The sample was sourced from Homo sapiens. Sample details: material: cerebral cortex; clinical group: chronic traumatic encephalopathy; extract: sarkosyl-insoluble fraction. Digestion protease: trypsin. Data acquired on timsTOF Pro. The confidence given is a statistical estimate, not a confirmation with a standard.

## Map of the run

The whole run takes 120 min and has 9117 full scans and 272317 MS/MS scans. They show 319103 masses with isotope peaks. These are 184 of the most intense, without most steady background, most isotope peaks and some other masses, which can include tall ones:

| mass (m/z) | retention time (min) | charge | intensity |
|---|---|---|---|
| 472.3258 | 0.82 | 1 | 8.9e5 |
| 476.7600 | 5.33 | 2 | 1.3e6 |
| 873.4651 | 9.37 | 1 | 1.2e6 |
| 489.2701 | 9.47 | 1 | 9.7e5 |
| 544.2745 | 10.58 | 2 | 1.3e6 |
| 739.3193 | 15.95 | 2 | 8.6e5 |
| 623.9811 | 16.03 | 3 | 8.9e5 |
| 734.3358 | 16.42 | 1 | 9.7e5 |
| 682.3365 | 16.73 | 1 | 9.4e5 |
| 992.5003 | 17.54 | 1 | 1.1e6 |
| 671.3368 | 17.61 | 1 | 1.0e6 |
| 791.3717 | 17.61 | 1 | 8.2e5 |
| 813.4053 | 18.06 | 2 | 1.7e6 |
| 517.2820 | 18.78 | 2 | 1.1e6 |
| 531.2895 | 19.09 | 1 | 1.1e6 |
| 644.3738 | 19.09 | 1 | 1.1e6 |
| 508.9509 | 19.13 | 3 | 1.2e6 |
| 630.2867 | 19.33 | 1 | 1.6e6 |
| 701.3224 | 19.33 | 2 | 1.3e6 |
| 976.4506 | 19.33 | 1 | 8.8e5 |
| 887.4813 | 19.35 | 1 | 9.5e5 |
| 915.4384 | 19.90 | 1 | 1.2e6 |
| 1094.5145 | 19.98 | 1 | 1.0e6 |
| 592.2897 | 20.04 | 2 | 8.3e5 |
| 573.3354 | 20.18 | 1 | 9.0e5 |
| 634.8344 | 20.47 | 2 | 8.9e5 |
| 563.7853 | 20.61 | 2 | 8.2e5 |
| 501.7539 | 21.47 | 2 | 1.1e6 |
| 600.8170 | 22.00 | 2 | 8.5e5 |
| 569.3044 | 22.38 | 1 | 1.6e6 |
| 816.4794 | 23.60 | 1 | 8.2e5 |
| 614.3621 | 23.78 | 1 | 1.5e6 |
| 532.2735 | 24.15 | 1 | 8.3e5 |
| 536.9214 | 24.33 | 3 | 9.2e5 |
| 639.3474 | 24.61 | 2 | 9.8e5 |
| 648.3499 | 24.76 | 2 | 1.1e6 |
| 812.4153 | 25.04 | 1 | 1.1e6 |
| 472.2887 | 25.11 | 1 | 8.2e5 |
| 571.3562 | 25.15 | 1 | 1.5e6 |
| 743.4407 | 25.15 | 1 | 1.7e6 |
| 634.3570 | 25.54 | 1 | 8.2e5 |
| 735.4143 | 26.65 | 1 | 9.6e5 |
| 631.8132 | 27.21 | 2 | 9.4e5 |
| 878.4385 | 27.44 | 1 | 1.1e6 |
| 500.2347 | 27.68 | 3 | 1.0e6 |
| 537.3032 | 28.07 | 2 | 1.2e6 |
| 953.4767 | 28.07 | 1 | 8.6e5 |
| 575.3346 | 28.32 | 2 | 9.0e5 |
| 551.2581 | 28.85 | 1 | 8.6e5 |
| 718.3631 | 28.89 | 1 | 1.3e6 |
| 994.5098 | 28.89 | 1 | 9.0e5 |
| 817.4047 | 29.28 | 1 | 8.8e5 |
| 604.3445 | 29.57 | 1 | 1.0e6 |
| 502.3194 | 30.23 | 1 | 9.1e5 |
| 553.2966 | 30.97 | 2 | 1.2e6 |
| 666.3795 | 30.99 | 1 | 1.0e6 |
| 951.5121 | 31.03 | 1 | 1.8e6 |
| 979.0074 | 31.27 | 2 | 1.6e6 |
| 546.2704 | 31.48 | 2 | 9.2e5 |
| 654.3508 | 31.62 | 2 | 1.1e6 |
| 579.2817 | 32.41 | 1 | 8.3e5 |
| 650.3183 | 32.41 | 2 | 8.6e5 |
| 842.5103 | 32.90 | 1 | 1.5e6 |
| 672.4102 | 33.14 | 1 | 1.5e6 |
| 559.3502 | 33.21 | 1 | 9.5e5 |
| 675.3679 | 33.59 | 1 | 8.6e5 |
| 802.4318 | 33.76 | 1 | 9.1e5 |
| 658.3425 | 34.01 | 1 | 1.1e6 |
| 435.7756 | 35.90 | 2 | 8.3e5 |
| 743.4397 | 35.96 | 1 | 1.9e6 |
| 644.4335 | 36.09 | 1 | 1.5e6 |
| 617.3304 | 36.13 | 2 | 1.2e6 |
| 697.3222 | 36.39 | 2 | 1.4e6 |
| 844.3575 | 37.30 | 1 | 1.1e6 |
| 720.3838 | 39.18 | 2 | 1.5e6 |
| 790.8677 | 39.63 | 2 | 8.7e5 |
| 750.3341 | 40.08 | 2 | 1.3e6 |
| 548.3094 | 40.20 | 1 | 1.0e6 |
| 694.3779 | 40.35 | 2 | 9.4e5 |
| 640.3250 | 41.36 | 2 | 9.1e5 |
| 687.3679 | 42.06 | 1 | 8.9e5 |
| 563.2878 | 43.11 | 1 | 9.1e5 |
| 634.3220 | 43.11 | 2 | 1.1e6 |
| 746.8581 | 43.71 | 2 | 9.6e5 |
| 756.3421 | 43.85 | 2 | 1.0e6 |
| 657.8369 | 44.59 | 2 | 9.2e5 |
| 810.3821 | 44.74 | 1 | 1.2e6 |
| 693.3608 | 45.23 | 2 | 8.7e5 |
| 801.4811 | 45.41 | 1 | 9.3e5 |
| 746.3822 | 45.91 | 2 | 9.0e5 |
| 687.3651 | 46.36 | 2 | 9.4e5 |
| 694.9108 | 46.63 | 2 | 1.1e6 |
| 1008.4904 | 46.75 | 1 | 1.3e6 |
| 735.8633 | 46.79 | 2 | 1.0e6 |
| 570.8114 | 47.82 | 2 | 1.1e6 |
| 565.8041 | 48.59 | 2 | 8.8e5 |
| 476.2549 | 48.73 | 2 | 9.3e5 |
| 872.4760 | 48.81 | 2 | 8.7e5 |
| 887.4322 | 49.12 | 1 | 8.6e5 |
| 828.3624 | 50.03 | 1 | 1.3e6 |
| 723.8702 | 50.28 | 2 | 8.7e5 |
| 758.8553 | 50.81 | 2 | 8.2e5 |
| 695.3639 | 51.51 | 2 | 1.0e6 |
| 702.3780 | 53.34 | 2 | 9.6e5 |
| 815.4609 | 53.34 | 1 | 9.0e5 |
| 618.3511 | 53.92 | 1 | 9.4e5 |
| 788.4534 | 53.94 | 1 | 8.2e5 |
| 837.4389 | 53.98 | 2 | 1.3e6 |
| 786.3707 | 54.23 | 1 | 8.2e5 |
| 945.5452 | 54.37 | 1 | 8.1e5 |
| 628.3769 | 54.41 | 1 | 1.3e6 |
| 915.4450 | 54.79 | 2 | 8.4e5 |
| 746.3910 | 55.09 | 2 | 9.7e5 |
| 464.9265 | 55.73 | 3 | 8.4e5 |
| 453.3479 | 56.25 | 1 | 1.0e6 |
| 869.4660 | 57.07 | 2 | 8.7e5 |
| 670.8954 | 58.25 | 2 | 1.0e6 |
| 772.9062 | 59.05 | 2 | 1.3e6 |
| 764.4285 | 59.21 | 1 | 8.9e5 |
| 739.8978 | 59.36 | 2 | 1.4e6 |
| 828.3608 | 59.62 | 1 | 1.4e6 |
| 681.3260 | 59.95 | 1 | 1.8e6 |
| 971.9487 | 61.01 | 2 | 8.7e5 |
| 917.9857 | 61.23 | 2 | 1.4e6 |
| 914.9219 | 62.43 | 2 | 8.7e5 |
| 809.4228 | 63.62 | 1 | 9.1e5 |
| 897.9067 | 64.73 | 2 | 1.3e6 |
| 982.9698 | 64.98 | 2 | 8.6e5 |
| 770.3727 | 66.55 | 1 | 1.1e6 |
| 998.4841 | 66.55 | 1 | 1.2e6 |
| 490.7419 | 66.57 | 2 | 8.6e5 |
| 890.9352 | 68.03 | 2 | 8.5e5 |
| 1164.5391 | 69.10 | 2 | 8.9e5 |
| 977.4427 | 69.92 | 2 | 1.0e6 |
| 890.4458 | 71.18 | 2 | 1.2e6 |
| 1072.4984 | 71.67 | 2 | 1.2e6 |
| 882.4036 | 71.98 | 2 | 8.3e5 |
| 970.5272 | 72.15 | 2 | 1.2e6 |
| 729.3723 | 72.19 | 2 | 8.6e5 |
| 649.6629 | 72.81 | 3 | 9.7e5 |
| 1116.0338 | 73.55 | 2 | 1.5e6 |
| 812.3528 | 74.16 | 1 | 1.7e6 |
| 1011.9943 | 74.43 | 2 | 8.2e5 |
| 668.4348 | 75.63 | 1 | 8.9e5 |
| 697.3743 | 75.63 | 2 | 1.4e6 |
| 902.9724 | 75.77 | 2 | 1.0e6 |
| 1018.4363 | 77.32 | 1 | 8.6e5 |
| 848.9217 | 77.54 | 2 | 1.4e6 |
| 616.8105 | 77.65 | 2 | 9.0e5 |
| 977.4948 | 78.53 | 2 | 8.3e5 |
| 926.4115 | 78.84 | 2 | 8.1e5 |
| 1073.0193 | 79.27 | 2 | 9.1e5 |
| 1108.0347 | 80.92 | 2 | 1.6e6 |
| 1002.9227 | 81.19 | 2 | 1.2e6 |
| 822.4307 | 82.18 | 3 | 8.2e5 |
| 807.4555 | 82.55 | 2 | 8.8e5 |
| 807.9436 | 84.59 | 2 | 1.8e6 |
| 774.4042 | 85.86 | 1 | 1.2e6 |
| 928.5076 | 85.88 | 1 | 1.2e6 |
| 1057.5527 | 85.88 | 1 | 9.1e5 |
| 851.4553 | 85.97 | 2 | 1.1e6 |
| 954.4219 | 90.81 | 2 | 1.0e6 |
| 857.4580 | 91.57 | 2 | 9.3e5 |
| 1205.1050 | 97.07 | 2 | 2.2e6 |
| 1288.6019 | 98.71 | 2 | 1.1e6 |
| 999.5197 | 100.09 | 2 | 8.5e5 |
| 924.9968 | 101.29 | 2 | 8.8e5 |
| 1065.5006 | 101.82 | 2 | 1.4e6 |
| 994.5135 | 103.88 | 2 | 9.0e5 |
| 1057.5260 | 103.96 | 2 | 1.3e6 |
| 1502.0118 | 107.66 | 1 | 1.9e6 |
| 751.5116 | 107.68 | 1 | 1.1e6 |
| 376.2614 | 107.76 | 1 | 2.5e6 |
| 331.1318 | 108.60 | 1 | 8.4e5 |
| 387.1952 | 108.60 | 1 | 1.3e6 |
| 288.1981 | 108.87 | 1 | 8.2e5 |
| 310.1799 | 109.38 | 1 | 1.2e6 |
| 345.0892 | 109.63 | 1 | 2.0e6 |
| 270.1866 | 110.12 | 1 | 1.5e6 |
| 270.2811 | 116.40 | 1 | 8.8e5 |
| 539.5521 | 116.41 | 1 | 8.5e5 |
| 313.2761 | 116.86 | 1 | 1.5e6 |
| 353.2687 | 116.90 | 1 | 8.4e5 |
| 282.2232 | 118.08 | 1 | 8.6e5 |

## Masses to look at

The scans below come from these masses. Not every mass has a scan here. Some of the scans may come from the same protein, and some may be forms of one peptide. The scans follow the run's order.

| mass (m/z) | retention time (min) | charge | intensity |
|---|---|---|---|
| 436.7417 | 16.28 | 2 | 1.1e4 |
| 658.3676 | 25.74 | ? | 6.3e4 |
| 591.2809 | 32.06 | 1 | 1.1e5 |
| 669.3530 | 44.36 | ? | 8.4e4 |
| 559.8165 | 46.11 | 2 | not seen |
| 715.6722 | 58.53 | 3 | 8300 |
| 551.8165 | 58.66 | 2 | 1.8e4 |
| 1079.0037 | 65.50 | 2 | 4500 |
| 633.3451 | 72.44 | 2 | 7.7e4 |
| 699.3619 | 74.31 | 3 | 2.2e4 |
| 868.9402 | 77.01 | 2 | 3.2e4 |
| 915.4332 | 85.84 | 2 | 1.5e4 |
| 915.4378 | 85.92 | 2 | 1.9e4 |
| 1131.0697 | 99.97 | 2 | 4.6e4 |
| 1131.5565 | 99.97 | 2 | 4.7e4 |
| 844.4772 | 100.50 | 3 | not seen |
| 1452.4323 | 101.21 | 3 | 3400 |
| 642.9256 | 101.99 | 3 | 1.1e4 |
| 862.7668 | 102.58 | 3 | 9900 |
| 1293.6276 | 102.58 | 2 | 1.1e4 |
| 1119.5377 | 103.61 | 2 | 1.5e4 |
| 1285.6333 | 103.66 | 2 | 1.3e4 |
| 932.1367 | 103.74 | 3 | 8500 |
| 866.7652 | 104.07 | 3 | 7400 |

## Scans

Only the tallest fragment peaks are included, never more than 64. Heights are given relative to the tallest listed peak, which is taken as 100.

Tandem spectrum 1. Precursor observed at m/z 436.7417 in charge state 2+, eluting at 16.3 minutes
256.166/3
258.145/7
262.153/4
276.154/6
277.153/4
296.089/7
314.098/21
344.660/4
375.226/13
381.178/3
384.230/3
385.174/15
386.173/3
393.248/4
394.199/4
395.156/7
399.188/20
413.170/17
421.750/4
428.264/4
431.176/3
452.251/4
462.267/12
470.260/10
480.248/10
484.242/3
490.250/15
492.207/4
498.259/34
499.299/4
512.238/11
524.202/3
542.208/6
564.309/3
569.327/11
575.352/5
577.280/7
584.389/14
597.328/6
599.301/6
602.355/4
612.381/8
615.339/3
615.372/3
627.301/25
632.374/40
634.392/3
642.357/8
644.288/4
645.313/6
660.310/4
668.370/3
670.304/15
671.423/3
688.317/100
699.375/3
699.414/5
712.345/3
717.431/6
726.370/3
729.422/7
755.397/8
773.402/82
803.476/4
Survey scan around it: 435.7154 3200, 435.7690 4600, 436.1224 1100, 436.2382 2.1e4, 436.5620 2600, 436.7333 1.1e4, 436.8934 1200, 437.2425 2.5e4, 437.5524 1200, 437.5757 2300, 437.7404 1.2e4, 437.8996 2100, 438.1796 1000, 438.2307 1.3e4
Top candidate: VLT(-h2o)SDVEK [very likely]
Protein: NADP-dependent malic enzyme, mitochondrial (ME3, Q16798)
Peak annotations: 276.154 -> y2 +EK, 375.226 -> y3 +V, 490.250 -> y4 +D, 577.280 -> y5 +S, 660.310 -> y6 +T(-h2o), 773.402 -> y7 +L, 498.259 -> b5, 597.328 -> b6 +V, 726.370 -> b7 +E, 258.145 -> y2-H2O, 755.397 -> y7-H2O, 480.248 -> b5-H2O, 470.260 -> a5, 569.327 -> a6, 399.188 -> int. LT(-h2o)SD, 431.176 -> int. SDVE

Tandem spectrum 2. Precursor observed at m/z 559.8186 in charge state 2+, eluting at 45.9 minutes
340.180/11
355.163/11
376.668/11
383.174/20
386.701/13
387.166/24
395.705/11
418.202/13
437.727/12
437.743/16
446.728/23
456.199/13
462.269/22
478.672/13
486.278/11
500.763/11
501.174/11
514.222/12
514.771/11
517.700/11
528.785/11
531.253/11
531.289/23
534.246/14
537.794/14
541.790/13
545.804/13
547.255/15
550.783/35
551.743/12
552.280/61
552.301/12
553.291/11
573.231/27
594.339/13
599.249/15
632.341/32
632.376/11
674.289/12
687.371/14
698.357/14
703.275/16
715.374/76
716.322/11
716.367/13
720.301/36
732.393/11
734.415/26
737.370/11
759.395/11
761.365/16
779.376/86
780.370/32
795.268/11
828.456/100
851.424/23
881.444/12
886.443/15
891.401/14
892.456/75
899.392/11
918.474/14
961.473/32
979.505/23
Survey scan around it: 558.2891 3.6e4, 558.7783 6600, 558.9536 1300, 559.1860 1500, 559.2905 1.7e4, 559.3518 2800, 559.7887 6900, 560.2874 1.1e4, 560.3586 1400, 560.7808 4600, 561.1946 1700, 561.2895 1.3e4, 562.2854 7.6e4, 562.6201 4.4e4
Top candidate: IILM(ox)TLQDR [near certain]
Protein: NADP-dependent malic enzyme, mitochondrial (ME3, Q16798)
Peak annotations: 418.202 -> y3 +QDR, 531.289 -> y4 +L, 632.341 -> y5 +T, 779.376 -> y6 +M(ox), 892.456 -> y7 +L, 446.728 -> y7++, 715.374 -> y6-CH4SO, 761.365 -> y6-H2O, 828.456 -> y7-CH4SO, 437.727 -> y7-H2O++

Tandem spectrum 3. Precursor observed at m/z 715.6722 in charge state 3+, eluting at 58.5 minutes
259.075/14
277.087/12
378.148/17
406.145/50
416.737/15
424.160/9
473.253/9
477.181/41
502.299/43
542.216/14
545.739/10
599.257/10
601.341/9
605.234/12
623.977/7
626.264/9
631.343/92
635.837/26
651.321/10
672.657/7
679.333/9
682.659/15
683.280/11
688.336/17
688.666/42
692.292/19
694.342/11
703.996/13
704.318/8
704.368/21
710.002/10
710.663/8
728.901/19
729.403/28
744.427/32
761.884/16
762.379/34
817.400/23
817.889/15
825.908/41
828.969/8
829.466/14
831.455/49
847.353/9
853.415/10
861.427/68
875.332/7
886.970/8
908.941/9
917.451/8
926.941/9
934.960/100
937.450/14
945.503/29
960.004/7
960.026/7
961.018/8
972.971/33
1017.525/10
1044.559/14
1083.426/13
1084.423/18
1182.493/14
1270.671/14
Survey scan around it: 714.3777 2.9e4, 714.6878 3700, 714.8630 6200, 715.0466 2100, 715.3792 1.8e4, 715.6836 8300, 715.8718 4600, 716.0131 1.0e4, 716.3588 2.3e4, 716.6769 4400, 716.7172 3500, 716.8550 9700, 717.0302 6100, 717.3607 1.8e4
Top candidate: EM(ox)FAQDHPEVNSLEEVVR [near certain]
Protein: NADP-dependent malic enzyme, mitochondrial (ME3, Q16798)
Peak annotations: 502.299 -> y4, 631.343 -> y5 +E, 744.427 -> y6 +L, 831.455 -> y7 +S, 945.503 -> y8 +N, 473.253 -> y8++, 1044.559 -> y9 +V, 1270.671 -> y11 +PE, 635.837 -> y11++, 704.368 -> y12++ +H, 761.884 -> y13++ +D, 825.908 -> y14++ +Q, 861.427 -> y15++ +A, 934.960 -> y16++ +F, 672.657 -> y17+++ +M(ox), 277.087 -> b2 +EM(ox), 424.160 -> b3 +F, 875.332 -> b7, 817.400 -> y14-NH3++, 259.075 -> b2-H2O, 406.145 -> b3-H2O, 477.181 -> b4-H2O, 605.234 -> b5-H2O, 1083.426 -> b9-H2O, 1084.423 -> b9-NH3, 542.216 -> b9-H2O++, 1182.493 -> b10-H2O, 692.292 -> b12-H2O++, 694.342 -> parent-CH4SO+++, 710.002 -> parent-NH3+++

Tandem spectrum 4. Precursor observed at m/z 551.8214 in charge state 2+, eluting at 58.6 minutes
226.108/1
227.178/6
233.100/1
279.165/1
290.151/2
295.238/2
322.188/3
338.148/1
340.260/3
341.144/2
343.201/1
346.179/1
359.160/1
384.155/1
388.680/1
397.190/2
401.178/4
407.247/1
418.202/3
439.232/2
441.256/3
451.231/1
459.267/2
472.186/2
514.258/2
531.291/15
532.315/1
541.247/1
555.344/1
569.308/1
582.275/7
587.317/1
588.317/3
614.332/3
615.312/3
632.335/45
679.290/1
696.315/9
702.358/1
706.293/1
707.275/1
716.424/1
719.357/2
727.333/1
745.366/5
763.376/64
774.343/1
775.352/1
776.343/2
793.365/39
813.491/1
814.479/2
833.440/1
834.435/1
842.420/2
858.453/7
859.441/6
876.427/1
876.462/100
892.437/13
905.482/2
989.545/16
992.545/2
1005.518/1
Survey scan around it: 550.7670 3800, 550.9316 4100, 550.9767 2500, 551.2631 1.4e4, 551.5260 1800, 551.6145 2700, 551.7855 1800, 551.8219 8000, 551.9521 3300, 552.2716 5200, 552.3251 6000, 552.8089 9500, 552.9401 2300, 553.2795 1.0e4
Compared with scan 2, the neutral mass is about 15.99 Da lighter. Shared peaks include scan 2's y3, y4 and y5. Shifted by that mass: scan 2's y6 to 763.376, y7 to 876.462.
Top candidate: IILMTLQDR [near certain]
Protein: NADP-dependent malic enzyme, mitochondrial (ME3, Q16798)
Peak annotations: 418.202 -> y3 +QDR, 531.291 -> y4 +L, 632.335 -> y5 +T, 763.376 -> y6 +M, 876.462 -> y7 +L, 989.545 -> y8 +I, 227.178 -> b2 +II, 340.260 -> b3 +L, 813.491 -> b7, 401.178 -> y3-NH3, 514.258 -> y4-NH3, 614.332 -> y5-H2O, 615.312 -> y5-NH3, 745.366 -> y6-H2O, 858.453 -> y7-H2O, 859.441 -> y7-NH3, 343.201 -> int. TLQ, 346.179 -> int. LMT, 459.267 -> int. ILMT

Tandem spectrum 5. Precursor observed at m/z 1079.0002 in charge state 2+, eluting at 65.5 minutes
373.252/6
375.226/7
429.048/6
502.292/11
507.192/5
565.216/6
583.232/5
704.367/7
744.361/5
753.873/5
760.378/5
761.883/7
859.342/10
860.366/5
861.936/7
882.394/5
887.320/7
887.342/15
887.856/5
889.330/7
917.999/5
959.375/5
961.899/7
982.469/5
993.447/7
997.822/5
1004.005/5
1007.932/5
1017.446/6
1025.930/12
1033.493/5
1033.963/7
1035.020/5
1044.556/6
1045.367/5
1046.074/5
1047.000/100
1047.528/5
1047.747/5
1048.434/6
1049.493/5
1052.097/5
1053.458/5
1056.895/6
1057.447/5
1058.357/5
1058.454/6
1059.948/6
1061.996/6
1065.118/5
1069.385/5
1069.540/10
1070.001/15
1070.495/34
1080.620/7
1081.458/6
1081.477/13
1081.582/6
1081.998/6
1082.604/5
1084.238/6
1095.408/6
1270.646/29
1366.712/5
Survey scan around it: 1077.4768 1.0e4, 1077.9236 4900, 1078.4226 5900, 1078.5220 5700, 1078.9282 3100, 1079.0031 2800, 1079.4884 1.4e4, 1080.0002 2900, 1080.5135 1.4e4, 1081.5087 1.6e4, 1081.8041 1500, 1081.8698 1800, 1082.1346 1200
Top candidate: (fo)-EMFAQDHPEVNSLEEVVR [long shot]
Protein: NADP-dependent malic enzyme, mitochondrial (ME3, Q16798), if the peptide is right
Peak annotations: 373.252 -> y3 +VVR, 502.292 -> y4 +E, 1044.556 -> y9, 1270.646 -> y11 +PE, 704.367 -> y12++ +H, 761.883 -> y13++ +D, 507.192 -> b4, 887.342 -> b7 +QDH, 1095.408 -> b9-H2O, 859.342 -> a7, 1070.001 -> parent-H2O++, 1070.495 -> parent-NH3++

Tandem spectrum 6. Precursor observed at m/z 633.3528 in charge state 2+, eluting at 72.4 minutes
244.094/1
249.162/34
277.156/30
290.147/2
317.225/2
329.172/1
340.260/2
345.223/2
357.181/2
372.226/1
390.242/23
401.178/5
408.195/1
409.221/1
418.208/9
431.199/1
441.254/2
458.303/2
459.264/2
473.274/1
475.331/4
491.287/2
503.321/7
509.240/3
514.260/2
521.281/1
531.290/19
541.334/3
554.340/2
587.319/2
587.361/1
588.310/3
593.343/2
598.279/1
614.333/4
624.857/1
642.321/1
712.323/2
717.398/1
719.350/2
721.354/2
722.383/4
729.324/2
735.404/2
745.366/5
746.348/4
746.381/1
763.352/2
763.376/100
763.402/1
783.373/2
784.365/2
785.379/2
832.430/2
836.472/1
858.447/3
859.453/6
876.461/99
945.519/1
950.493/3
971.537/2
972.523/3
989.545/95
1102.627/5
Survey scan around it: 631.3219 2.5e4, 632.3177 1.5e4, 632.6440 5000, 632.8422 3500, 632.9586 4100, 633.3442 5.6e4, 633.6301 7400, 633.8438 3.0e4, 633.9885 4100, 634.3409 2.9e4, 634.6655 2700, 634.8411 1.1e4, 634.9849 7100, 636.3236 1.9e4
Relative to scan 4, this peptide measures about 163.06 Da heavier. The peaks in common include that scan's y3, y4, y6, y7 and y8. Shifted by that mass: that scan's b2 to 390.242 (b3 here), b3 to 503.321 (b4 here).
Top candidate: YIILMTLQDR [near certain]
Protein: NADP-dependent malic enzyme, mitochondrial (ME3, Q16798)
Peak annotations: 290.147 -> y2 +DR, 418.208 -> y3 +Q, 531.290 -> y4 +L, 763.376 -> y6 +MT, 876.461 -> y7 +L, 989.545 -> y8 +I, 1102.627 -> y9 +I, 277.156 -> b2 +YI, 390.242 -> b3 +I, 503.321 -> b4 +L, 735.404 -> b6 +MT, 401.178 -> y3-NH3, 514.260 -> y4-NH3, 614.333 -> y5-H2O, 745.366 -> y6-H2O, 746.348 -> y6-NH3, 858.447 -> y7-H2O, 971.537 -> y8-H2O, 972.523 -> y8-NH3, 372.226 -> b3-H2O, 717.398 -> b6-H2O, 249.162 -> a2, 475.331 -> a4, 244.094 -> int. QD, 340.260 -> int. IIL, 459.264 -> int. ILMT
Apparently also in the isolation window: MALDIEIAAYR [z=2] - 409.221 -> y3, 431.199 -> b4, 593.343 -> y5, 722.383 -> y6, 950.493 -> y8

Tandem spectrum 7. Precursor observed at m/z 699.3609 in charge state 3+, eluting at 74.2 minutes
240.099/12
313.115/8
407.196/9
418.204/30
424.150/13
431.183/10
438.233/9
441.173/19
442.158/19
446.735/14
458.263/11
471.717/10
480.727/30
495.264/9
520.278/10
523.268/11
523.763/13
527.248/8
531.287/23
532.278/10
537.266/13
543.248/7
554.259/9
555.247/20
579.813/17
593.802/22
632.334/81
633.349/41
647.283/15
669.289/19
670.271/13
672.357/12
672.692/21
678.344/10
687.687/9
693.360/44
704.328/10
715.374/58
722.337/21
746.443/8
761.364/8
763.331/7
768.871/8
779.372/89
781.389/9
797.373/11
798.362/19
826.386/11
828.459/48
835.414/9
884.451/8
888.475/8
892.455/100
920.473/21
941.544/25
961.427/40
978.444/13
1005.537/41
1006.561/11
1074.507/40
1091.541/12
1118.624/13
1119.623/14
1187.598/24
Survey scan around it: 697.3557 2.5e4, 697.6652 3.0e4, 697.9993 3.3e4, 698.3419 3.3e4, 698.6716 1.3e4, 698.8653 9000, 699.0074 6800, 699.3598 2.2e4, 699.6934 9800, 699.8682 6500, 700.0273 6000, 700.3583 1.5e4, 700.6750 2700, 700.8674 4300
Against scan 2, this peptide measures about 977.44 Da heavier. The peaks in common include scan 2's y3, y4, y5, y6, y7 and y7++.
Top candidate: QQSDLDKYIILM(ox)TLQDR [near certain]
Protein: NADP-dependent malic enzyme, mitochondrial (ME3, Q16798)
Peak annotations: 418.204 -> y3 +QDR, 531.287 -> y4 +L, 632.334 -> y5 +T, 779.372 -> y6 +M(ox), 892.455 -> y7 +L, 446.735 -> y7++, 1005.537 -> y8 +I, 1118.624 -> y9 +I, 920.473 -> y15++, 978.444 -> b8, 1091.541 -> b9 +I, 715.374 -> y6-CH4SO, 761.364 -> y6-H2O, 828.459 -> y7-CH4SO, 941.544 -> y8-CH4SO, 888.475 -> y15-CH4SO++, 240.099 -> b2-NH3, 441.173 -> b4-H2O, 442.158 -> b4-NH3, 554.259 -> b5-H2O, 555.247 -> b5-NH3, 669.289 -> b6-H2O, 670.271 -> b6-NH3, 797.373 -> b7-H2O, 798.362 -> b7-NH3, 961.427 -> b8-NH3, 480.727 -> b8-H2O++, 1074.507 -> b9-NH3, 537.266 -> b9-H2O++, 1187.598 -> b10-NH3, 593.802 -> b10-H2O++, 693.360 -> parent-H2O+++, 520.278 -> int. LDKY, 1119.623 -> y9 iso1

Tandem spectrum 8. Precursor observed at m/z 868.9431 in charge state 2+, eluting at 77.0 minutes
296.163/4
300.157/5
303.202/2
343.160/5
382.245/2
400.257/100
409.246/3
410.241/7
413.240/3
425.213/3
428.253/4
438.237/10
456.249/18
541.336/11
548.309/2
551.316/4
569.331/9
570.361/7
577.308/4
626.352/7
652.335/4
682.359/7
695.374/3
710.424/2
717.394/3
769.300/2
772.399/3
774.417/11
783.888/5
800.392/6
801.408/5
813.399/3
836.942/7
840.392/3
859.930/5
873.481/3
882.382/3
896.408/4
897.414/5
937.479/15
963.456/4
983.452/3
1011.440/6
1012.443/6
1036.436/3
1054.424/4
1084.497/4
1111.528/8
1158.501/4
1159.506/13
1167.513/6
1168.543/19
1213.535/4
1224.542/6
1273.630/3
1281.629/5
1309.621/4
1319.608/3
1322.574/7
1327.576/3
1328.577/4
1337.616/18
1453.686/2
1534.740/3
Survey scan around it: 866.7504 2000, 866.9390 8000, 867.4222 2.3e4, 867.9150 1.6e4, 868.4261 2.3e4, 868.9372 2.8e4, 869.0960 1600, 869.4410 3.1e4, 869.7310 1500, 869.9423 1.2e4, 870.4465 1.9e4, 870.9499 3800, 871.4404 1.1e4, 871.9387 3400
Top candidate: LGLGDLGC(pam)YGM(ox)GIPVGK [near certain]
Protein: NADP-dependent malic enzyme, mitochondrial (ME3, Q16798)
Peak annotations: 303.202 -> y3 +VGK, 400.257 -> y4 +P, 570.361 -> y6 +GI, 717.394 -> y7 +M(ox), 774.417 -> y8 +G, 937.479 -> y9 +Y, 1111.528 -> y10 +C(pam), 1168.543 -> y11 +G, 1281.629 -> y12 +L, 1453.686 -> y14 +GD, 783.888 -> y15++ +L, 456.249 -> b5, 569.331 -> b6 +L, 626.352 -> b7 +G, 800.392 -> b8 +C(pam), 963.456 -> b9 +Y, 1167.513 -> b11 +GM(ox), 1224.542 -> b12 +G, 1337.616 -> b13 +I, 382.245 -> y4-H2O, 710.424 -> y8-CH4SO, 873.481 -> y9-CH4SO, 438.237 -> b5-H2O, 551.316 -> b6-H2O, 1273.630 -> b13-CH4SO, 1319.608 -> b13-H2O, 428.253 -> a5, 541.336 -> a6, 772.399 -> a8, 1309.621 -> a13, 836.942 -> parent-CH4SO++, 859.930 -> parent-H2O++, 343.160 -> int. GLGD

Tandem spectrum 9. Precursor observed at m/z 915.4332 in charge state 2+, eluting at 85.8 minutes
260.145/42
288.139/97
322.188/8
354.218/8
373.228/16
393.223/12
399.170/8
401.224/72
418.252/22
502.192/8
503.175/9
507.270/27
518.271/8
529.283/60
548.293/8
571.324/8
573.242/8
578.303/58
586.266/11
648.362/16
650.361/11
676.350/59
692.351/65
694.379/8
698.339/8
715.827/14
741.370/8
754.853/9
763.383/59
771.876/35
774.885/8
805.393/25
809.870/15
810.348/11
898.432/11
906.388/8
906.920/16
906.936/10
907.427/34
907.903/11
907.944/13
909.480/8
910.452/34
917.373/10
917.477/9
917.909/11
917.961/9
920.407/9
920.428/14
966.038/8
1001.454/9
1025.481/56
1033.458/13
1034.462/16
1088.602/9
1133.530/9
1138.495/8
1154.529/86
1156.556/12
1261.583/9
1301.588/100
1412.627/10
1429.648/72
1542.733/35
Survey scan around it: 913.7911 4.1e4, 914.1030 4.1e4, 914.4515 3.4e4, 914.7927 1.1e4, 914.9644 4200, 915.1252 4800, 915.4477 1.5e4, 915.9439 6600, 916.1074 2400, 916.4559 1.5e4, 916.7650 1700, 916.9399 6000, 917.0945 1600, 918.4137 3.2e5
Top candidate: C(pam)LIQFEDFANANAFR [near certain]
Protein: NADP-dependent malic enzyme, mitochondrial (ME3, Q16798)
Peak annotations: 322.188 -> y2 +FR, 393.223 -> y3 +A, 507.270 -> y4 +N, 578.303 -> y5 +A, 692.351 -> y6 +N, 763.383 -> y7 +A, 910.452 -> y8 +F, 1025.481 -> y9 +D, 1154.529 -> y10 +E, 1301.588 -> y11 +F, 1429.648 -> y12 +Q, 1542.733 -> y13 +I, 771.876 -> y13++, 288.139 -> b2 +C(pam)L, 401.224 -> b3 +I, 529.283 -> b4 +Q, 676.350 -> b5 +F, 805.393 -> b6 +E, 920.428 -> b7 +D, 1412.627 -> y12-NH3, 260.145 -> a2, 373.228 -> a3, 906.920 -> parent-NH3++

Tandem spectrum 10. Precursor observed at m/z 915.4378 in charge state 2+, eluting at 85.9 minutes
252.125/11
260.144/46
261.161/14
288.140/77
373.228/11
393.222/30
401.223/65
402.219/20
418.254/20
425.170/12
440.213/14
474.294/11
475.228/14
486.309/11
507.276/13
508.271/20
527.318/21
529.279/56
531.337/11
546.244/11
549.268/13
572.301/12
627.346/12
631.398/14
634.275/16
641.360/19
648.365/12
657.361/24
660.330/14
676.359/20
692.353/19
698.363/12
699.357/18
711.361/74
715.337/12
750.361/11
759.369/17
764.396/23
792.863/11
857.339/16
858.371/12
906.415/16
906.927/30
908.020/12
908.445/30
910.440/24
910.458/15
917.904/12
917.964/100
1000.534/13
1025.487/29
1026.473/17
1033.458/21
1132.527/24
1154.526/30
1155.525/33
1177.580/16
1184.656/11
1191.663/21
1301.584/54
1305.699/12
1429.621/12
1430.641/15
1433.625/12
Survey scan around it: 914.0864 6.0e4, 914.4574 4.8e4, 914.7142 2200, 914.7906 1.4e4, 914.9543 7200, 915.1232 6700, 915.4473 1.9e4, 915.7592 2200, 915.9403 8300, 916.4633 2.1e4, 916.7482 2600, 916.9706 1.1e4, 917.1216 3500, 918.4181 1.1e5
The same precursor as scan 9 and at about the same time. The peaks in common include scan 9's y3, y4, y6, y8, y9, y10, y11 and y12.
Top candidate: C(pam)LIQFEDFANANAFR [near certain]
Protein: NADP-dependent malic enzyme, mitochondrial (ME3, Q16798)
Peak annotations: 393.222 -> y3 +AFR, 507.276 -> y4 +N, 692.353 -> y6 +NA, 910.458 -> y8 +FA, 1025.487 -> y9 +D, 1154.526 -> y10 +E, 1301.584 -> y11 +F, 1429.621 -> y12 +Q, 715.337 -> y12++, 288.140 -> b2 +C(pam)L, 401.223 -> b3 +I, 529.279 -> b4 +Q, 676.359 -> b5 +F, 260.144 -> a2, 373.228 -> a3, 906.415 -> parent-H2O++, 906.927 -> parent-NH3++, 1155.525 -> y10 iso1

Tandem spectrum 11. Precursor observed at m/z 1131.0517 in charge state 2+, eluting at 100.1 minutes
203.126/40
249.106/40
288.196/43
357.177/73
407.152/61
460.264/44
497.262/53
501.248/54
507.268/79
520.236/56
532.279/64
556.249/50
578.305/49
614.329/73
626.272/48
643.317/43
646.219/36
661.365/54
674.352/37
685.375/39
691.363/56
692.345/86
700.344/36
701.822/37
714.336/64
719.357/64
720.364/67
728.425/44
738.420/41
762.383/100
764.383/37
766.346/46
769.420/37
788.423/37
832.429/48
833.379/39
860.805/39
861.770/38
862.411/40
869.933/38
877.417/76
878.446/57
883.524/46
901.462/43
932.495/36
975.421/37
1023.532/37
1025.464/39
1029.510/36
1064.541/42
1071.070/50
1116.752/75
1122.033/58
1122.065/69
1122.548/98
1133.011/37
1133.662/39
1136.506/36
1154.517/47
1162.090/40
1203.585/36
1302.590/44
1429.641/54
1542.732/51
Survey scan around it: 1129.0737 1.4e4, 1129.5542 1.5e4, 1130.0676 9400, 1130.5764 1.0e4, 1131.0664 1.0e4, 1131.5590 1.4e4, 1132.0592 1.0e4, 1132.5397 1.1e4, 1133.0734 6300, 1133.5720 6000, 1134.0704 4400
Against scan 10, the neutral mass is about 431.23 Da heavier. The peaks in common include scan 10's y4, y6, y9, y10 and y12. Shifted by that mass: scan 10's b2 to 719.357 (b6 here).
Top candidate: FGINC(pam)LIQFEDFANANAFR [very likely]
Protein: NADP-dependent malic enzyme, mitochondrial (ME3, Q16798)
Peak annotations: 507.268 -> y4, 578.305 -> y5 +A, 692.345 -> y6 +N, 1025.464 -> y9 +DFA, 1154.517 -> y10 +E, 1429.641 -> y12 +QF, 1542.732 -> y13 +I, 719.357 -> b6, 832.429 -> b7 +I, 1136.506 -> y10-H2O, 1122.033 -> parent-H2O++, 1122.548 -> parent-NH3++

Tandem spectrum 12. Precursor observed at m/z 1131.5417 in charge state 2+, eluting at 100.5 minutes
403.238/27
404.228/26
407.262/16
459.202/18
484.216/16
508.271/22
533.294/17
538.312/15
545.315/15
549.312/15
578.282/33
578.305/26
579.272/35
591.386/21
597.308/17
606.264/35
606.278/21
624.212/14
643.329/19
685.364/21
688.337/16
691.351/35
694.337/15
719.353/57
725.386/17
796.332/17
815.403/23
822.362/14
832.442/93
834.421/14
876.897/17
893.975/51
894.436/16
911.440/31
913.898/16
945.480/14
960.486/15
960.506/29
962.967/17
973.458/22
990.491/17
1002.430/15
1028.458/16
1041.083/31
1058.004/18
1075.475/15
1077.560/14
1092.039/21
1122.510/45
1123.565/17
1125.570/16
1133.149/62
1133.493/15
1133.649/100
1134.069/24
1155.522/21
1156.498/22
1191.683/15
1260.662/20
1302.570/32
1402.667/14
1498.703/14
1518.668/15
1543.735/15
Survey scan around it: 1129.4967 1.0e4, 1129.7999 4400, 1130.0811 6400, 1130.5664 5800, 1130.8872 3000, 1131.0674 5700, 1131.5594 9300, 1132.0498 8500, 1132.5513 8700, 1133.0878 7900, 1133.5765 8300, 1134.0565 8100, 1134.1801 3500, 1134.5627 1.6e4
Relative to scan 11, this peptide measures about 0.98 Da heavier. The peaks in common include that scan's b6, b7 and y5. Shifted by that mass: scan 11's y10 to 1155.522, y13 to 1543.735.
Top candidate: FGINC(pam)LIQFEDFAN(deam)ANAFR [very likely]
Protein: NADP-dependent malic enzyme, mitochondrial (ME3, Q16798)
Peak annotations: 578.305 -> y5, 911.440 -> y8 +FAN(deam), 1155.522 -> y10 +ED, 1302.570 -> y11 +F, 1543.735 -> y13 +IQ, 1058.004 -> y18++, 606.264 -> b5, 719.353 -> b6 +L, 832.442 -> b7 +I, 960.506 -> b8 +Q, 1498.703 -> b12, 815.403 -> b7-NH3, 1122.510 -> parent-H2O++, 459.202 -> int. GINC(pam)

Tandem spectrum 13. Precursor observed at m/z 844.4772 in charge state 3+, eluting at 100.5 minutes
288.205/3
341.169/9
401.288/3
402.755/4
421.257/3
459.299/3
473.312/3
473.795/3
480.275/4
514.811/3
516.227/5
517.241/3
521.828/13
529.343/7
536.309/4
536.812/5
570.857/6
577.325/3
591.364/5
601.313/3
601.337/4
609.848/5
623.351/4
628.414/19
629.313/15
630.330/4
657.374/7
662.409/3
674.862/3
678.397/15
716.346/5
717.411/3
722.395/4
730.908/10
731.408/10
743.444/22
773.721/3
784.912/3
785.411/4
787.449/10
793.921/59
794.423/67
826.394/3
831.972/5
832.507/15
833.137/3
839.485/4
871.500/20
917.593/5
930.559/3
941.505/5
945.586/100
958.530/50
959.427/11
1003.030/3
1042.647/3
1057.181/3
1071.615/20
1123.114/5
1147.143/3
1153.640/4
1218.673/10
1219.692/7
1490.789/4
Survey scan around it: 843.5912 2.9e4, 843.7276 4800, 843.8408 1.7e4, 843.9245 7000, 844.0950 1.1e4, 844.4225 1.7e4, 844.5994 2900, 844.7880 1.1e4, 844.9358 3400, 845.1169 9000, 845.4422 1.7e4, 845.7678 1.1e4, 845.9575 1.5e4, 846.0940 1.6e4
Top candidate: LQLGIHGLIPPC(pam)FLSQDVQLLR [near certain]
Protein: NADP-dependent malic enzyme, mitochondrial (ME3, Q16798)
Peak annotations: 288.205 -> y2 +LR, 401.288 -> y3 +L, 529.343 -> y4 +Q, 628.414 -> y5 +V, 743.444 -> y6 +D, 871.500 -> y7 +Q, 958.530 -> y8 +S, 1071.615 -> y9 +L, 536.309 -> y9++, 1218.673 -> y10 +F, 609.848 -> y10++, 793.921 -> y13++ +PPC(pam), 662.409 -> b6, 832.507 -> b8 +GL, 945.586 -> b9 +I, 1042.647 -> b10 +P, 521.828 -> b10++, 657.374 -> b12++ +PC(pam), 730.908 -> b13++ +F, 787.449 -> b14++ +L, 941.505 -> y8-NH3, 601.337 -> y10-NH3++, 784.912 -> y13-H2O++, 785.411 -> y13-NH3++, 722.395 -> b13-NH3++, 917.593 -> a9, 421.257 -> int. LGIH, 516.227 -> int. PPC(pam)F, 629.313 -> int. PPC(pam)FL, 716.346 -> int. PPC(pam)FLS, 536.812 -> y9++ iso1, 731.408 -> b13++ iso1, 794.423 -> y13++ iso1

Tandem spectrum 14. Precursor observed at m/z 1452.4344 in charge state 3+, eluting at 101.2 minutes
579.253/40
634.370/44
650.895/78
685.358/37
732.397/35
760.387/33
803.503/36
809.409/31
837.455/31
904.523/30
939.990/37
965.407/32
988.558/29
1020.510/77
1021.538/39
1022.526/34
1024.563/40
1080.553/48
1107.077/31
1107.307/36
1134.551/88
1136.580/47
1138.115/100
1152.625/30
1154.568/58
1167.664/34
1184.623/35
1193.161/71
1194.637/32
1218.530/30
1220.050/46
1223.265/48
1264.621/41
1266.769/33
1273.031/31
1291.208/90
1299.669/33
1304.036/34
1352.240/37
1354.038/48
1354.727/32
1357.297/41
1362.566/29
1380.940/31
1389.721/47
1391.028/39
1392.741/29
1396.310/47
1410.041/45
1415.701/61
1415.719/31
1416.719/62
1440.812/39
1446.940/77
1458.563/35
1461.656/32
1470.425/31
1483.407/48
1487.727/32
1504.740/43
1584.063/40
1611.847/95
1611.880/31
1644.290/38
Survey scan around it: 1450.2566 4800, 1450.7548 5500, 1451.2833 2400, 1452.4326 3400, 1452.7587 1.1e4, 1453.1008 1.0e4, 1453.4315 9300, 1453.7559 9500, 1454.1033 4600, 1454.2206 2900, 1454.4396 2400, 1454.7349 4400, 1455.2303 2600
Top candidate: LALYTAC(pam)GGVNPQQC(pam)LPVLLDVGTNNEELLRDPLYIGLK [toss-up]
Protein: NADP-dependent malic enzyme, mitochondrial (ME3, Q16798), if the peptide is right
Peak annotations: 803.503 -> y7, 650.895 -> y11++, 1193.161 -> y21++, 1291.208 -> y23++ +PV, 1020.510 -> b10, 1134.551 -> b11 +N, 1487.727 -> b14 +PQQ, 1184.623 -> y21-NH3++

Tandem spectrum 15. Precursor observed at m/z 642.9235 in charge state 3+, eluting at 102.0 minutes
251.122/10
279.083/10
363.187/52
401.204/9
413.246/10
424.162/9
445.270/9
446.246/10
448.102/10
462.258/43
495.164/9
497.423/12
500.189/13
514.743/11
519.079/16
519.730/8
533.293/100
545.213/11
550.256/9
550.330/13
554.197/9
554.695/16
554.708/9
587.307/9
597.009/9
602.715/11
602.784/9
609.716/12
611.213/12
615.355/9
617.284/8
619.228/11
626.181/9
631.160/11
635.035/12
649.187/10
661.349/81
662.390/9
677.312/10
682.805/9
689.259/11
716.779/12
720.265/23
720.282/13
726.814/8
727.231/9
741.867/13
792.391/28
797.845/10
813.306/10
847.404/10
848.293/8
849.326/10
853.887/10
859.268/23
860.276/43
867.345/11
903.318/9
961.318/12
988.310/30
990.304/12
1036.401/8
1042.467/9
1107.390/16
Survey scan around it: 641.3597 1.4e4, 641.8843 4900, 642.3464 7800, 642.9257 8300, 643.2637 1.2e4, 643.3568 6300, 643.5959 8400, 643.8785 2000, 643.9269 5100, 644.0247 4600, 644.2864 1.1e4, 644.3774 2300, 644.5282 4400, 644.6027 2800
Top candidate: AYDDLLDEFMQAVTDK, carrying an iron(III) ion in place of three protons (+52.911 Da) at an undetermined site [very likely]
Protein: NADP-dependent malic enzyme, mitochondrial (ME3, Q16798)
Peak annotations: 363.187 -> y3 +TDK, 462.258 -> y4 +V, 533.293 -> y5 +A, 661.349 -> y6 +Q, 792.391 -> y7 +M, 631.160 -> b5, 859.268 -> b7 +LD, 988.310 -> b8 +E

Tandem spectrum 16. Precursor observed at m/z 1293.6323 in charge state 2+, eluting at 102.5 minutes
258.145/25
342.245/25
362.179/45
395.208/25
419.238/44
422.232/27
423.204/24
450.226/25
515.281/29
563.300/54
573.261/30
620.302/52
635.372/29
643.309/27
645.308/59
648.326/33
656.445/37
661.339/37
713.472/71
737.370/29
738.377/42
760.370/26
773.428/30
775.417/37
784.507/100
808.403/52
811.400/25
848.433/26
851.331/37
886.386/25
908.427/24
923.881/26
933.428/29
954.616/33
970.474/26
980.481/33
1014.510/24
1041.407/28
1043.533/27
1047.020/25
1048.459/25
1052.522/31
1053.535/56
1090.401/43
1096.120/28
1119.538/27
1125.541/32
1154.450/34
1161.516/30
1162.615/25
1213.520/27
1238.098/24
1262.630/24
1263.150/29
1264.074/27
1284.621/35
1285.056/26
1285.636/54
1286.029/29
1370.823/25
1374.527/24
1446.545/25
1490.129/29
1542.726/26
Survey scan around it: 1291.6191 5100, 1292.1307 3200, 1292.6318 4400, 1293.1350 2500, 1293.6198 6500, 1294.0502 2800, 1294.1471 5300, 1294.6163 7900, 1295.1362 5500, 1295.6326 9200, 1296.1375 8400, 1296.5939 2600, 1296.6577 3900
Top candidate: YC(pam)M(ox)FNDDIQGTASVAVAGILAALR [toss-up]
Protein: NADP-dependent malic enzyme, mitochondrial (ME3, Q16798), if the peptide is right
Peak annotations: 656.445 -> y6, 713.472 -> y7 +G, 784.507 -> y8 +A, 954.616 -> y10 +AV, 1446.545 -> b12, 1284.621 -> parent-H2O++

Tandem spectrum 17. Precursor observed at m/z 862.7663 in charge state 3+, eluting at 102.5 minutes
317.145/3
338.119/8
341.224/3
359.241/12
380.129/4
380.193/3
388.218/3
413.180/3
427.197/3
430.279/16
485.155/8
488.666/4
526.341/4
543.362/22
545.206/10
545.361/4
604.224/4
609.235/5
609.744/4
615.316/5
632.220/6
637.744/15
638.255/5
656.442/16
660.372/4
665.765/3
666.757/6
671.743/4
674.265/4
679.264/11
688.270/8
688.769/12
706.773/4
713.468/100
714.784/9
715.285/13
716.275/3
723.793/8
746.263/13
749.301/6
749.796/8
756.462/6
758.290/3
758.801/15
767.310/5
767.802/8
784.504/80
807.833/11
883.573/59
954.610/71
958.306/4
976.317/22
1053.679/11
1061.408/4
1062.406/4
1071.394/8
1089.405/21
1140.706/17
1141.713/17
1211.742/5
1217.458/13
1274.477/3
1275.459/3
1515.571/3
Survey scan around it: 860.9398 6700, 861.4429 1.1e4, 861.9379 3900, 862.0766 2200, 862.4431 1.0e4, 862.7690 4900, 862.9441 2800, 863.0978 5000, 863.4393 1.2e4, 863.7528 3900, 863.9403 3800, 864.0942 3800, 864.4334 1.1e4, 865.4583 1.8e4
Top candidate: YC(pam)M(ox)FNDDIQGTASVAVAGILAALR [near certain]
Protein: NADP-dependent malic enzyme, mitochondrial (ME3, Q16798)
Peak annotations: 359.241 -> y3 +ALR, 430.279 -> y4 +A, 543.362 -> y5 +L, 656.442 -> y6 +I, 713.468 -> y7 +G, 784.504 -> y8 +A, 883.573 -> y9 +V, 954.610 -> y10 +A, 1053.679 -> y11 +V, 1140.706 -> y12 +S, 1211.742 -> y13 +A, 338.119 -> b2 +YC(pam), 485.155 -> b3 +M(ox), 632.220 -> b4 +F, 746.263 -> b5 +N, 976.317 -> b7 +DD, 1089.405 -> b8 +I, 1217.458 -> b9 +Q, 1274.477 -> b10 +G, 958.306 -> b7-H2O, 1071.394 -> b8-H2O, 604.224 -> a4, 1061.408 -> a8, 317.145 -> int. GTAS, 1062.406 -> a8 iso1, 1141.713 -> y12 iso1

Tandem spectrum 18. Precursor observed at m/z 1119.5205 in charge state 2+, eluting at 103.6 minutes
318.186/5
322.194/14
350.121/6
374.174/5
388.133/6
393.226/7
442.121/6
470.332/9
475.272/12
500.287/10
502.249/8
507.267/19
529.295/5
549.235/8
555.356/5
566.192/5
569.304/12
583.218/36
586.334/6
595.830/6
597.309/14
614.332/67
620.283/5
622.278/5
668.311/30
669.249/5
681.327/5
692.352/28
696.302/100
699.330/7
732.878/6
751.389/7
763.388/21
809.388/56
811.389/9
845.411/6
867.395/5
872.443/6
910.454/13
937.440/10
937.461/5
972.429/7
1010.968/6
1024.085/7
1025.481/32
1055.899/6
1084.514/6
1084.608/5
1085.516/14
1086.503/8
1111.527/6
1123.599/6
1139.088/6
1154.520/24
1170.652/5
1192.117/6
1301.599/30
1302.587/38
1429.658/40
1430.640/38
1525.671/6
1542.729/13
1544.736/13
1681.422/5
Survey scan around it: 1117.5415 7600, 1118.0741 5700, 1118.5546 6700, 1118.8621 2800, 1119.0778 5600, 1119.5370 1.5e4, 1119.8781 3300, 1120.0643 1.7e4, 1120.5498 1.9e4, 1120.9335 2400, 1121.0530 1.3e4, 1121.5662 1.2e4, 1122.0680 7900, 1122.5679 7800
Compared with scan 11, the neutral mass is about 23.06 Da lighter. Recurring here: that scan's y4, y6, y9, y10, y12 and y13. Shifted by that mass: scan 11's b6 to 696.302.
Top candidate: FGINC(triox)LIQFEDFANANAFR [very likely]
Protein: NADP-dependent malic enzyme, mitochondrial (ME3, Q16798)
Peak annotations: 393.226 -> y3 +AFR, 507.267 -> y4 +N, 692.352 -> y6 +NA, 763.388 -> y7 +A, 910.454 -> y8 +F, 1025.481 -> y9 +D, 1154.520 -> y10 +E, 1301.599 -> y11 +F, 1429.658 -> y12 +Q, 1542.729 -> y13 +I, 318.186 -> b3 +FGI, 583.218 -> b5 +NC(triox), 696.302 -> b6 +L, 809.388 -> b7 +I, 937.440 -> b8 +Q, 1084.514 -> b9 +F, 566.192 -> b5-NH3, 668.311 -> a6

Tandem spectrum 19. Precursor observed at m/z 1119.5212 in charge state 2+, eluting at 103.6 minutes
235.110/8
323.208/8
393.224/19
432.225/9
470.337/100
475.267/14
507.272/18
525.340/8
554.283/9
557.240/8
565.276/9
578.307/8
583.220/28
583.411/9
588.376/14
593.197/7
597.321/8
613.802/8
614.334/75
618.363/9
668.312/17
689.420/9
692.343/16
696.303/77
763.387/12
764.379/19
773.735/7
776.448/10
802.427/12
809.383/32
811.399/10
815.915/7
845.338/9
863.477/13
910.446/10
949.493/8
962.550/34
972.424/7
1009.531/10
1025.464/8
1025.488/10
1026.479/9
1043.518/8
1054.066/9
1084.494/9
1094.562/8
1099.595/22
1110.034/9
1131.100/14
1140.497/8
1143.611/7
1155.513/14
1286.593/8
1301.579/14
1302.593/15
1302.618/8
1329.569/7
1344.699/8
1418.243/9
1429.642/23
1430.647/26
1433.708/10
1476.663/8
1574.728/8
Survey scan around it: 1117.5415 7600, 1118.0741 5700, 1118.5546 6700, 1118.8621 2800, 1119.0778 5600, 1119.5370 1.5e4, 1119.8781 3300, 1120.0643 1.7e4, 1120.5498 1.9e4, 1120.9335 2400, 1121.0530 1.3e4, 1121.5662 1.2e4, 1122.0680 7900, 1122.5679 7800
The same precursor as scan 18 and at about the same time. The peaks in common include that scan's y3, y4, y6, y7, y8, y9, y11 and y12.
Top candidate: FGINC(triox)LIQFEDFANANAFR [very likely]
Protein: NADP-dependent malic enzyme, mitochondrial (ME3, Q16798)
Peak annotations: 393.224 -> y3 +AFR, 507.272 -> y4 +N, 578.307 -> y5 +A, 692.343 -> y6 +N, 763.387 -> y7 +A, 910.446 -> y8 +F, 1025.488 -> y9 +D, 1301.579 -> y11 +FE, 1429.642 -> y12 +Q, 432.225 -> b4, 583.220 -> b5 +C(triox), 696.303 -> b6 +L, 809.383 -> b7 +I, 1084.494 -> b9 +QF, 668.312 -> a6, 1302.593 -> y11 iso1, 1430.647 -> y12 iso1

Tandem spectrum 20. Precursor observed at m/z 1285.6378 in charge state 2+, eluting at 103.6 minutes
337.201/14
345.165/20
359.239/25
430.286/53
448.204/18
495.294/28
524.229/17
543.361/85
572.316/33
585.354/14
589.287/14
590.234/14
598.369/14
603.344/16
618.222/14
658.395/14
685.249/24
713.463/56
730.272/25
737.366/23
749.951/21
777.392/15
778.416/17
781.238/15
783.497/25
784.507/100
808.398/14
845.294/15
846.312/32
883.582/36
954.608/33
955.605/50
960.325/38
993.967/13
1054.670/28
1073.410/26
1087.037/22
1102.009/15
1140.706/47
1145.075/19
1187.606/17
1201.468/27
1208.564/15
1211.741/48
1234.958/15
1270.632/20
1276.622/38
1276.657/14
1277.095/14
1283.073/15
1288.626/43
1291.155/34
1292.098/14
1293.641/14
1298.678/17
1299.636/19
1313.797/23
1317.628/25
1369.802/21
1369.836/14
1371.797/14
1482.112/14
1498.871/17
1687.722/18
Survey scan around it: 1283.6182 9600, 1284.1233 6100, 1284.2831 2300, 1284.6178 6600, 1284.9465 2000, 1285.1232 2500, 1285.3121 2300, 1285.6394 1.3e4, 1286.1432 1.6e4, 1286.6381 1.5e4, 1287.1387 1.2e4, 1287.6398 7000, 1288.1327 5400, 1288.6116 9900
Relative to scan 17, the neutral mass is about 16.02 Da lighter. The peaks in common include that scan's y4, y5, y7, y8, y9, y10, y12 and y13. Shifted by that mass: that scan's b8 to 1073.410, b9 to 1201.468.
Top candidate: YC(pam)MFNDDIQGTASVAVAGILAALR [near certain]
Protein: NADP-dependent malic enzyme, mitochondrial (ME3, Q16798)
Peak annotations: 359.239 -> y3 +ALR, 430.286 -> y4 +A, 543.361 -> y5 +L, 713.463 -> y7 +GI, 784.507 -> y8 +A, 883.582 -> y9 +V, 954.608 -> y10 +A, 1140.706 -> y12 +SV, 1211.741 -> y13 +A, 1369.802 -> y15 +GT, 730.272 -> b5, 845.294 -> b6 +D, 960.325 -> b7 +D, 1073.410 -> b8 +I, 1201.468 -> b9 +Q, 1687.722 -> b15, 1276.622 -> parent-H2O++

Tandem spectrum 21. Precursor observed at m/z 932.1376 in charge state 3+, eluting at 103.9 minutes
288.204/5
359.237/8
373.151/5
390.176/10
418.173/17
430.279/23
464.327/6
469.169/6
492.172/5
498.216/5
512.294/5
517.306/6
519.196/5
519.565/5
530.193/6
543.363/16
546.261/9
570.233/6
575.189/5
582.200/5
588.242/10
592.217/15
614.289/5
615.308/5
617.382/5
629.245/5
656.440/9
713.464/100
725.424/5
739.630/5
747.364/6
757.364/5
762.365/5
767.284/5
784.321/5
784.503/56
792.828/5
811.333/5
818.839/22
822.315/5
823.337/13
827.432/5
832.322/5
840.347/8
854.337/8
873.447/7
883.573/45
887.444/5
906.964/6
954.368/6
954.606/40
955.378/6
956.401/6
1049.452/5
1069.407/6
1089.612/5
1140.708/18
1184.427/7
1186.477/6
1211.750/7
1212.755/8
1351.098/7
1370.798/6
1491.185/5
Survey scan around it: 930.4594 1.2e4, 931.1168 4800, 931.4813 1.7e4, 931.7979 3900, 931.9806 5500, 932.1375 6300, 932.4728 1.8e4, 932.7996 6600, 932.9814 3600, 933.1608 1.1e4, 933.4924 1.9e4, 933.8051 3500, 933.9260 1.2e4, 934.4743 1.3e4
Top candidate: NKYC(pam)MFND(-h2o)DIQGTASVAVAGILAALR [long shot]; else NKYC(pam)MFNDDIQGT(-h2o)ASVAVAGILAALR [long shot]; else NKYC(pam)MFNDD(-h2o)IQGTASVAVAGILAALR [long shot]
The peaks do not settle the modification site.
Protein: NADP-dependent malic enzyme, mitochondrial (ME3, Q16798), if the peptide is right
Peak annotations (first sequence): 288.204 -> y2 +LR, 359.237 -> y3 +A, 430.279 -> y4 +A, 543.363 -> y5 +L, 656.440 -> y6 +I, 713.464 -> y7 +G, 784.503 -> y8 +A, 883.573 -> y9 +V, 954.606 -> y10 +A, 1140.708 -> y12 +SV, 1211.750 -> y13 +A, 1069.407 -> b8, 1184.427 -> b9 +D, 840.347 -> b6-H2O, 955.378 -> b7-NH3, 818.839 -> b14-H2O++, 1212.755 -> y13 iso1

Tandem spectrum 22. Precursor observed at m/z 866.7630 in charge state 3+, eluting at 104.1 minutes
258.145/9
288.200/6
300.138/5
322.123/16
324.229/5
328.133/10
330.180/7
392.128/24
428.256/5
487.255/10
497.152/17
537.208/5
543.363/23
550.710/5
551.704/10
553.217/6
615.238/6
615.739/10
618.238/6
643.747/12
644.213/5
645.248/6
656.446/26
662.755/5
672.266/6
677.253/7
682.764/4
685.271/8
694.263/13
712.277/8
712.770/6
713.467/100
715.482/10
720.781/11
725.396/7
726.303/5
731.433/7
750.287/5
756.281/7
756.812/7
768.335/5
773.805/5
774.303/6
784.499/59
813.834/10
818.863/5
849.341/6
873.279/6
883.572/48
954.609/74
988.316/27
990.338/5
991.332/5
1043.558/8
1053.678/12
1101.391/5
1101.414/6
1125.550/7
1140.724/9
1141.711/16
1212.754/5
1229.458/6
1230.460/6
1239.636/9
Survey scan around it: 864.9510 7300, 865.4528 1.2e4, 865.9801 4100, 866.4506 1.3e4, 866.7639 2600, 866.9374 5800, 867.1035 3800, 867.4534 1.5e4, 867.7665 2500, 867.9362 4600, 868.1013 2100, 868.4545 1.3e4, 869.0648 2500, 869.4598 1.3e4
Against scan 20, this peptide measures about 28.01 Da heavier. Recurring here: that scan's y5, y7, y8, y9 and y10. Moved by the same mass: scan 20's b7 to 988.316, b9 to 1229.458.
Top candidate: (fo)-YC(pam)MFNDDIQGTASVAVAGILAALR [very likely]
Protein: NADP-dependent malic enzyme, mitochondrial (ME3, Q16798)
Peak annotations: 288.200 -> y2 +LR, 543.363 -> y5 +LAA, 656.446 -> y6 +I, 713.467 -> y7 +G, 784.499 -> y8 +A, 883.572 -> y9 +V, 954.609 -> y10 +A, 1053.678 -> y11 +V, 497.152 -> b3 +(fo)-YC(pam)M, 644.213 -> b4 +F, 988.316 -> b7 +NDD, 1101.391 -> b8 +I, 1229.458 -> b9 +Q, 258.145 -> int. ASV, 1230.460 -> b9 iso1

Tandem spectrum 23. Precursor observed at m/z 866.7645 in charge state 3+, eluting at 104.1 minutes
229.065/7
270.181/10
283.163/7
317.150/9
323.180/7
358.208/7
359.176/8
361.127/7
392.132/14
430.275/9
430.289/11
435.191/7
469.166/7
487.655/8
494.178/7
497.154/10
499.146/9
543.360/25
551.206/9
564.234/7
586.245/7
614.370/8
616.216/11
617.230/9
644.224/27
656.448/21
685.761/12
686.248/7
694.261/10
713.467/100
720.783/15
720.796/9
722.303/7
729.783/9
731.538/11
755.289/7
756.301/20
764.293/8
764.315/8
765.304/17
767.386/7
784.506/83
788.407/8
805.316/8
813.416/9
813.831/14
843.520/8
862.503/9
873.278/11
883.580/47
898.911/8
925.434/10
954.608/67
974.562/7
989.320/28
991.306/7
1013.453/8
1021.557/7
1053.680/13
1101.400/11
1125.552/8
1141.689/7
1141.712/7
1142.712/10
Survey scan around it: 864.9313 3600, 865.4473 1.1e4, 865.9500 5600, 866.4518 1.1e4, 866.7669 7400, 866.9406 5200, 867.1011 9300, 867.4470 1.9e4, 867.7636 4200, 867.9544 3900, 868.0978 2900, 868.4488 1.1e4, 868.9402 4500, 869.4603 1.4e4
Same precursor as scan 22 and at about the same time. Shared peaks include that scan's b8, y5, y6, y7, y8, y9, y10 and y11.
Top candidate: (fo)-YC(pam)MFNDDIQGTASVAVAGILAALR [likely]
Protein: NADP-dependent malic enzyme, mitochondrial (ME3, Q16798), if the peptide is right
Peak annotations: 430.275 -> y4, 543.360 -> y5 +L, 656.448 -> y6 +I, 713.467 -> y7 +G, 784.506 -> y8 +A, 883.580 -> y9 +V, 954.608 -> y10 +A, 1053.680 -> y11 +V, 497.154 -> b3 +(fo)-YC(pam)M, 644.224 -> b4 +F, 873.278 -> b6 +ND, 1101.400 -> b8 +DI, 469.166 -> a3, 270.181 -> int. VAV

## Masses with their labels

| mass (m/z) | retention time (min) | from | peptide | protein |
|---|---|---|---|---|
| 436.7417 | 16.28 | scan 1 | VLT(-h2o)SDVEK | ME3 |
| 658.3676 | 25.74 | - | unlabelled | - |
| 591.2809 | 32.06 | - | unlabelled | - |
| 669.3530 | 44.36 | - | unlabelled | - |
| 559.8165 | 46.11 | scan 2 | IILM(ox)TLQDR | ME3 |
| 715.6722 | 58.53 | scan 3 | EM(ox)FAQDHPEVNSLEEVVR | ME3 |
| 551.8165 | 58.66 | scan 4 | IILMTLQDR | ME3 |
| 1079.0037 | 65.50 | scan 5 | (fo)-EMFAQDHPEVNSLEEVVR (only a guess) | ME3, if the peptide is right |
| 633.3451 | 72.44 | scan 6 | YIILMTLQDR | ME3 |
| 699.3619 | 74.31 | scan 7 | QQSDLDKYIILM(ox)TLQDR | ME3 |
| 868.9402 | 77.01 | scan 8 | LGLGDLGC(pam)YGM(ox)GIPVGK | ME3 |
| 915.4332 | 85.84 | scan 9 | C(pam)LIQFEDFANANAFR | ME3 |
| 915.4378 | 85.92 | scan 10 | C(pam)LIQFEDFANANAFR | ME3 |
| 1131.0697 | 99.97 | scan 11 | FGINC(pam)LIQFEDFANANAFR | ME3 |
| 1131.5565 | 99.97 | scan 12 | FGINC(pam)LIQFEDFAN(deam)ANAFR | ME3 |
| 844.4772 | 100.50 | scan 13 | LQLGIHGLIPPC(pam)FLSQDVQLLR | ME3 |
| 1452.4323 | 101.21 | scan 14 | LALYTAC(pam)GGVNPQQC(pam)LPVLLDVGTNNEELLRDPLYIGLK (uncertain) | ME3, if the peptide is right |
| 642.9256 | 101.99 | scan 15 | AYDDLLDEFMQAVTDK plus an iron(III) ion in place of three protons (+52.911 Da), site not determined | ME3 |
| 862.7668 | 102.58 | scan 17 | YC(pam)M(ox)FNDDIQGTASVAVAGILAALR | ME3 |
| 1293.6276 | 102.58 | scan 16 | YC(pam)M(ox)FNDDIQGTASVAVAGILAALR (uncertain) | ME3, if the peptide is right |
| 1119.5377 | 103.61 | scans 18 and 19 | FGINC(triox)LIQFEDFANANAFR | ME3 |
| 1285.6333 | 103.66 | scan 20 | YC(pam)MFNDDIQGTASVAVAGILAALR | ME3 |
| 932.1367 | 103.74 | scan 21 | NKYC(pam)MFND(-h2o)DIQGTASVAVAGILAALR (only a guess) | ME3, if the peptide is right |
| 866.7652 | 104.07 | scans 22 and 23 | (fo)-YC(pam)MFNDDIQGTASVAVAGILAALR | ME3 |

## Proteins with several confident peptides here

- Scans 1, 2, 3, 4, 6, 7, 8, 9, 10, 11, 12, 13, 15, 17, 18, 19, 20 and 22: 11 peptides of NADP-dependent malic enzyme, mitochondrial (ME3, Q16798). These scans cover residues 71-92, 100-116, 124-131, 192-208, 255-289, 298-321 and 387-404 of its 604 residues. Scans 5, 14, 16, 21 and 23 may belong here too.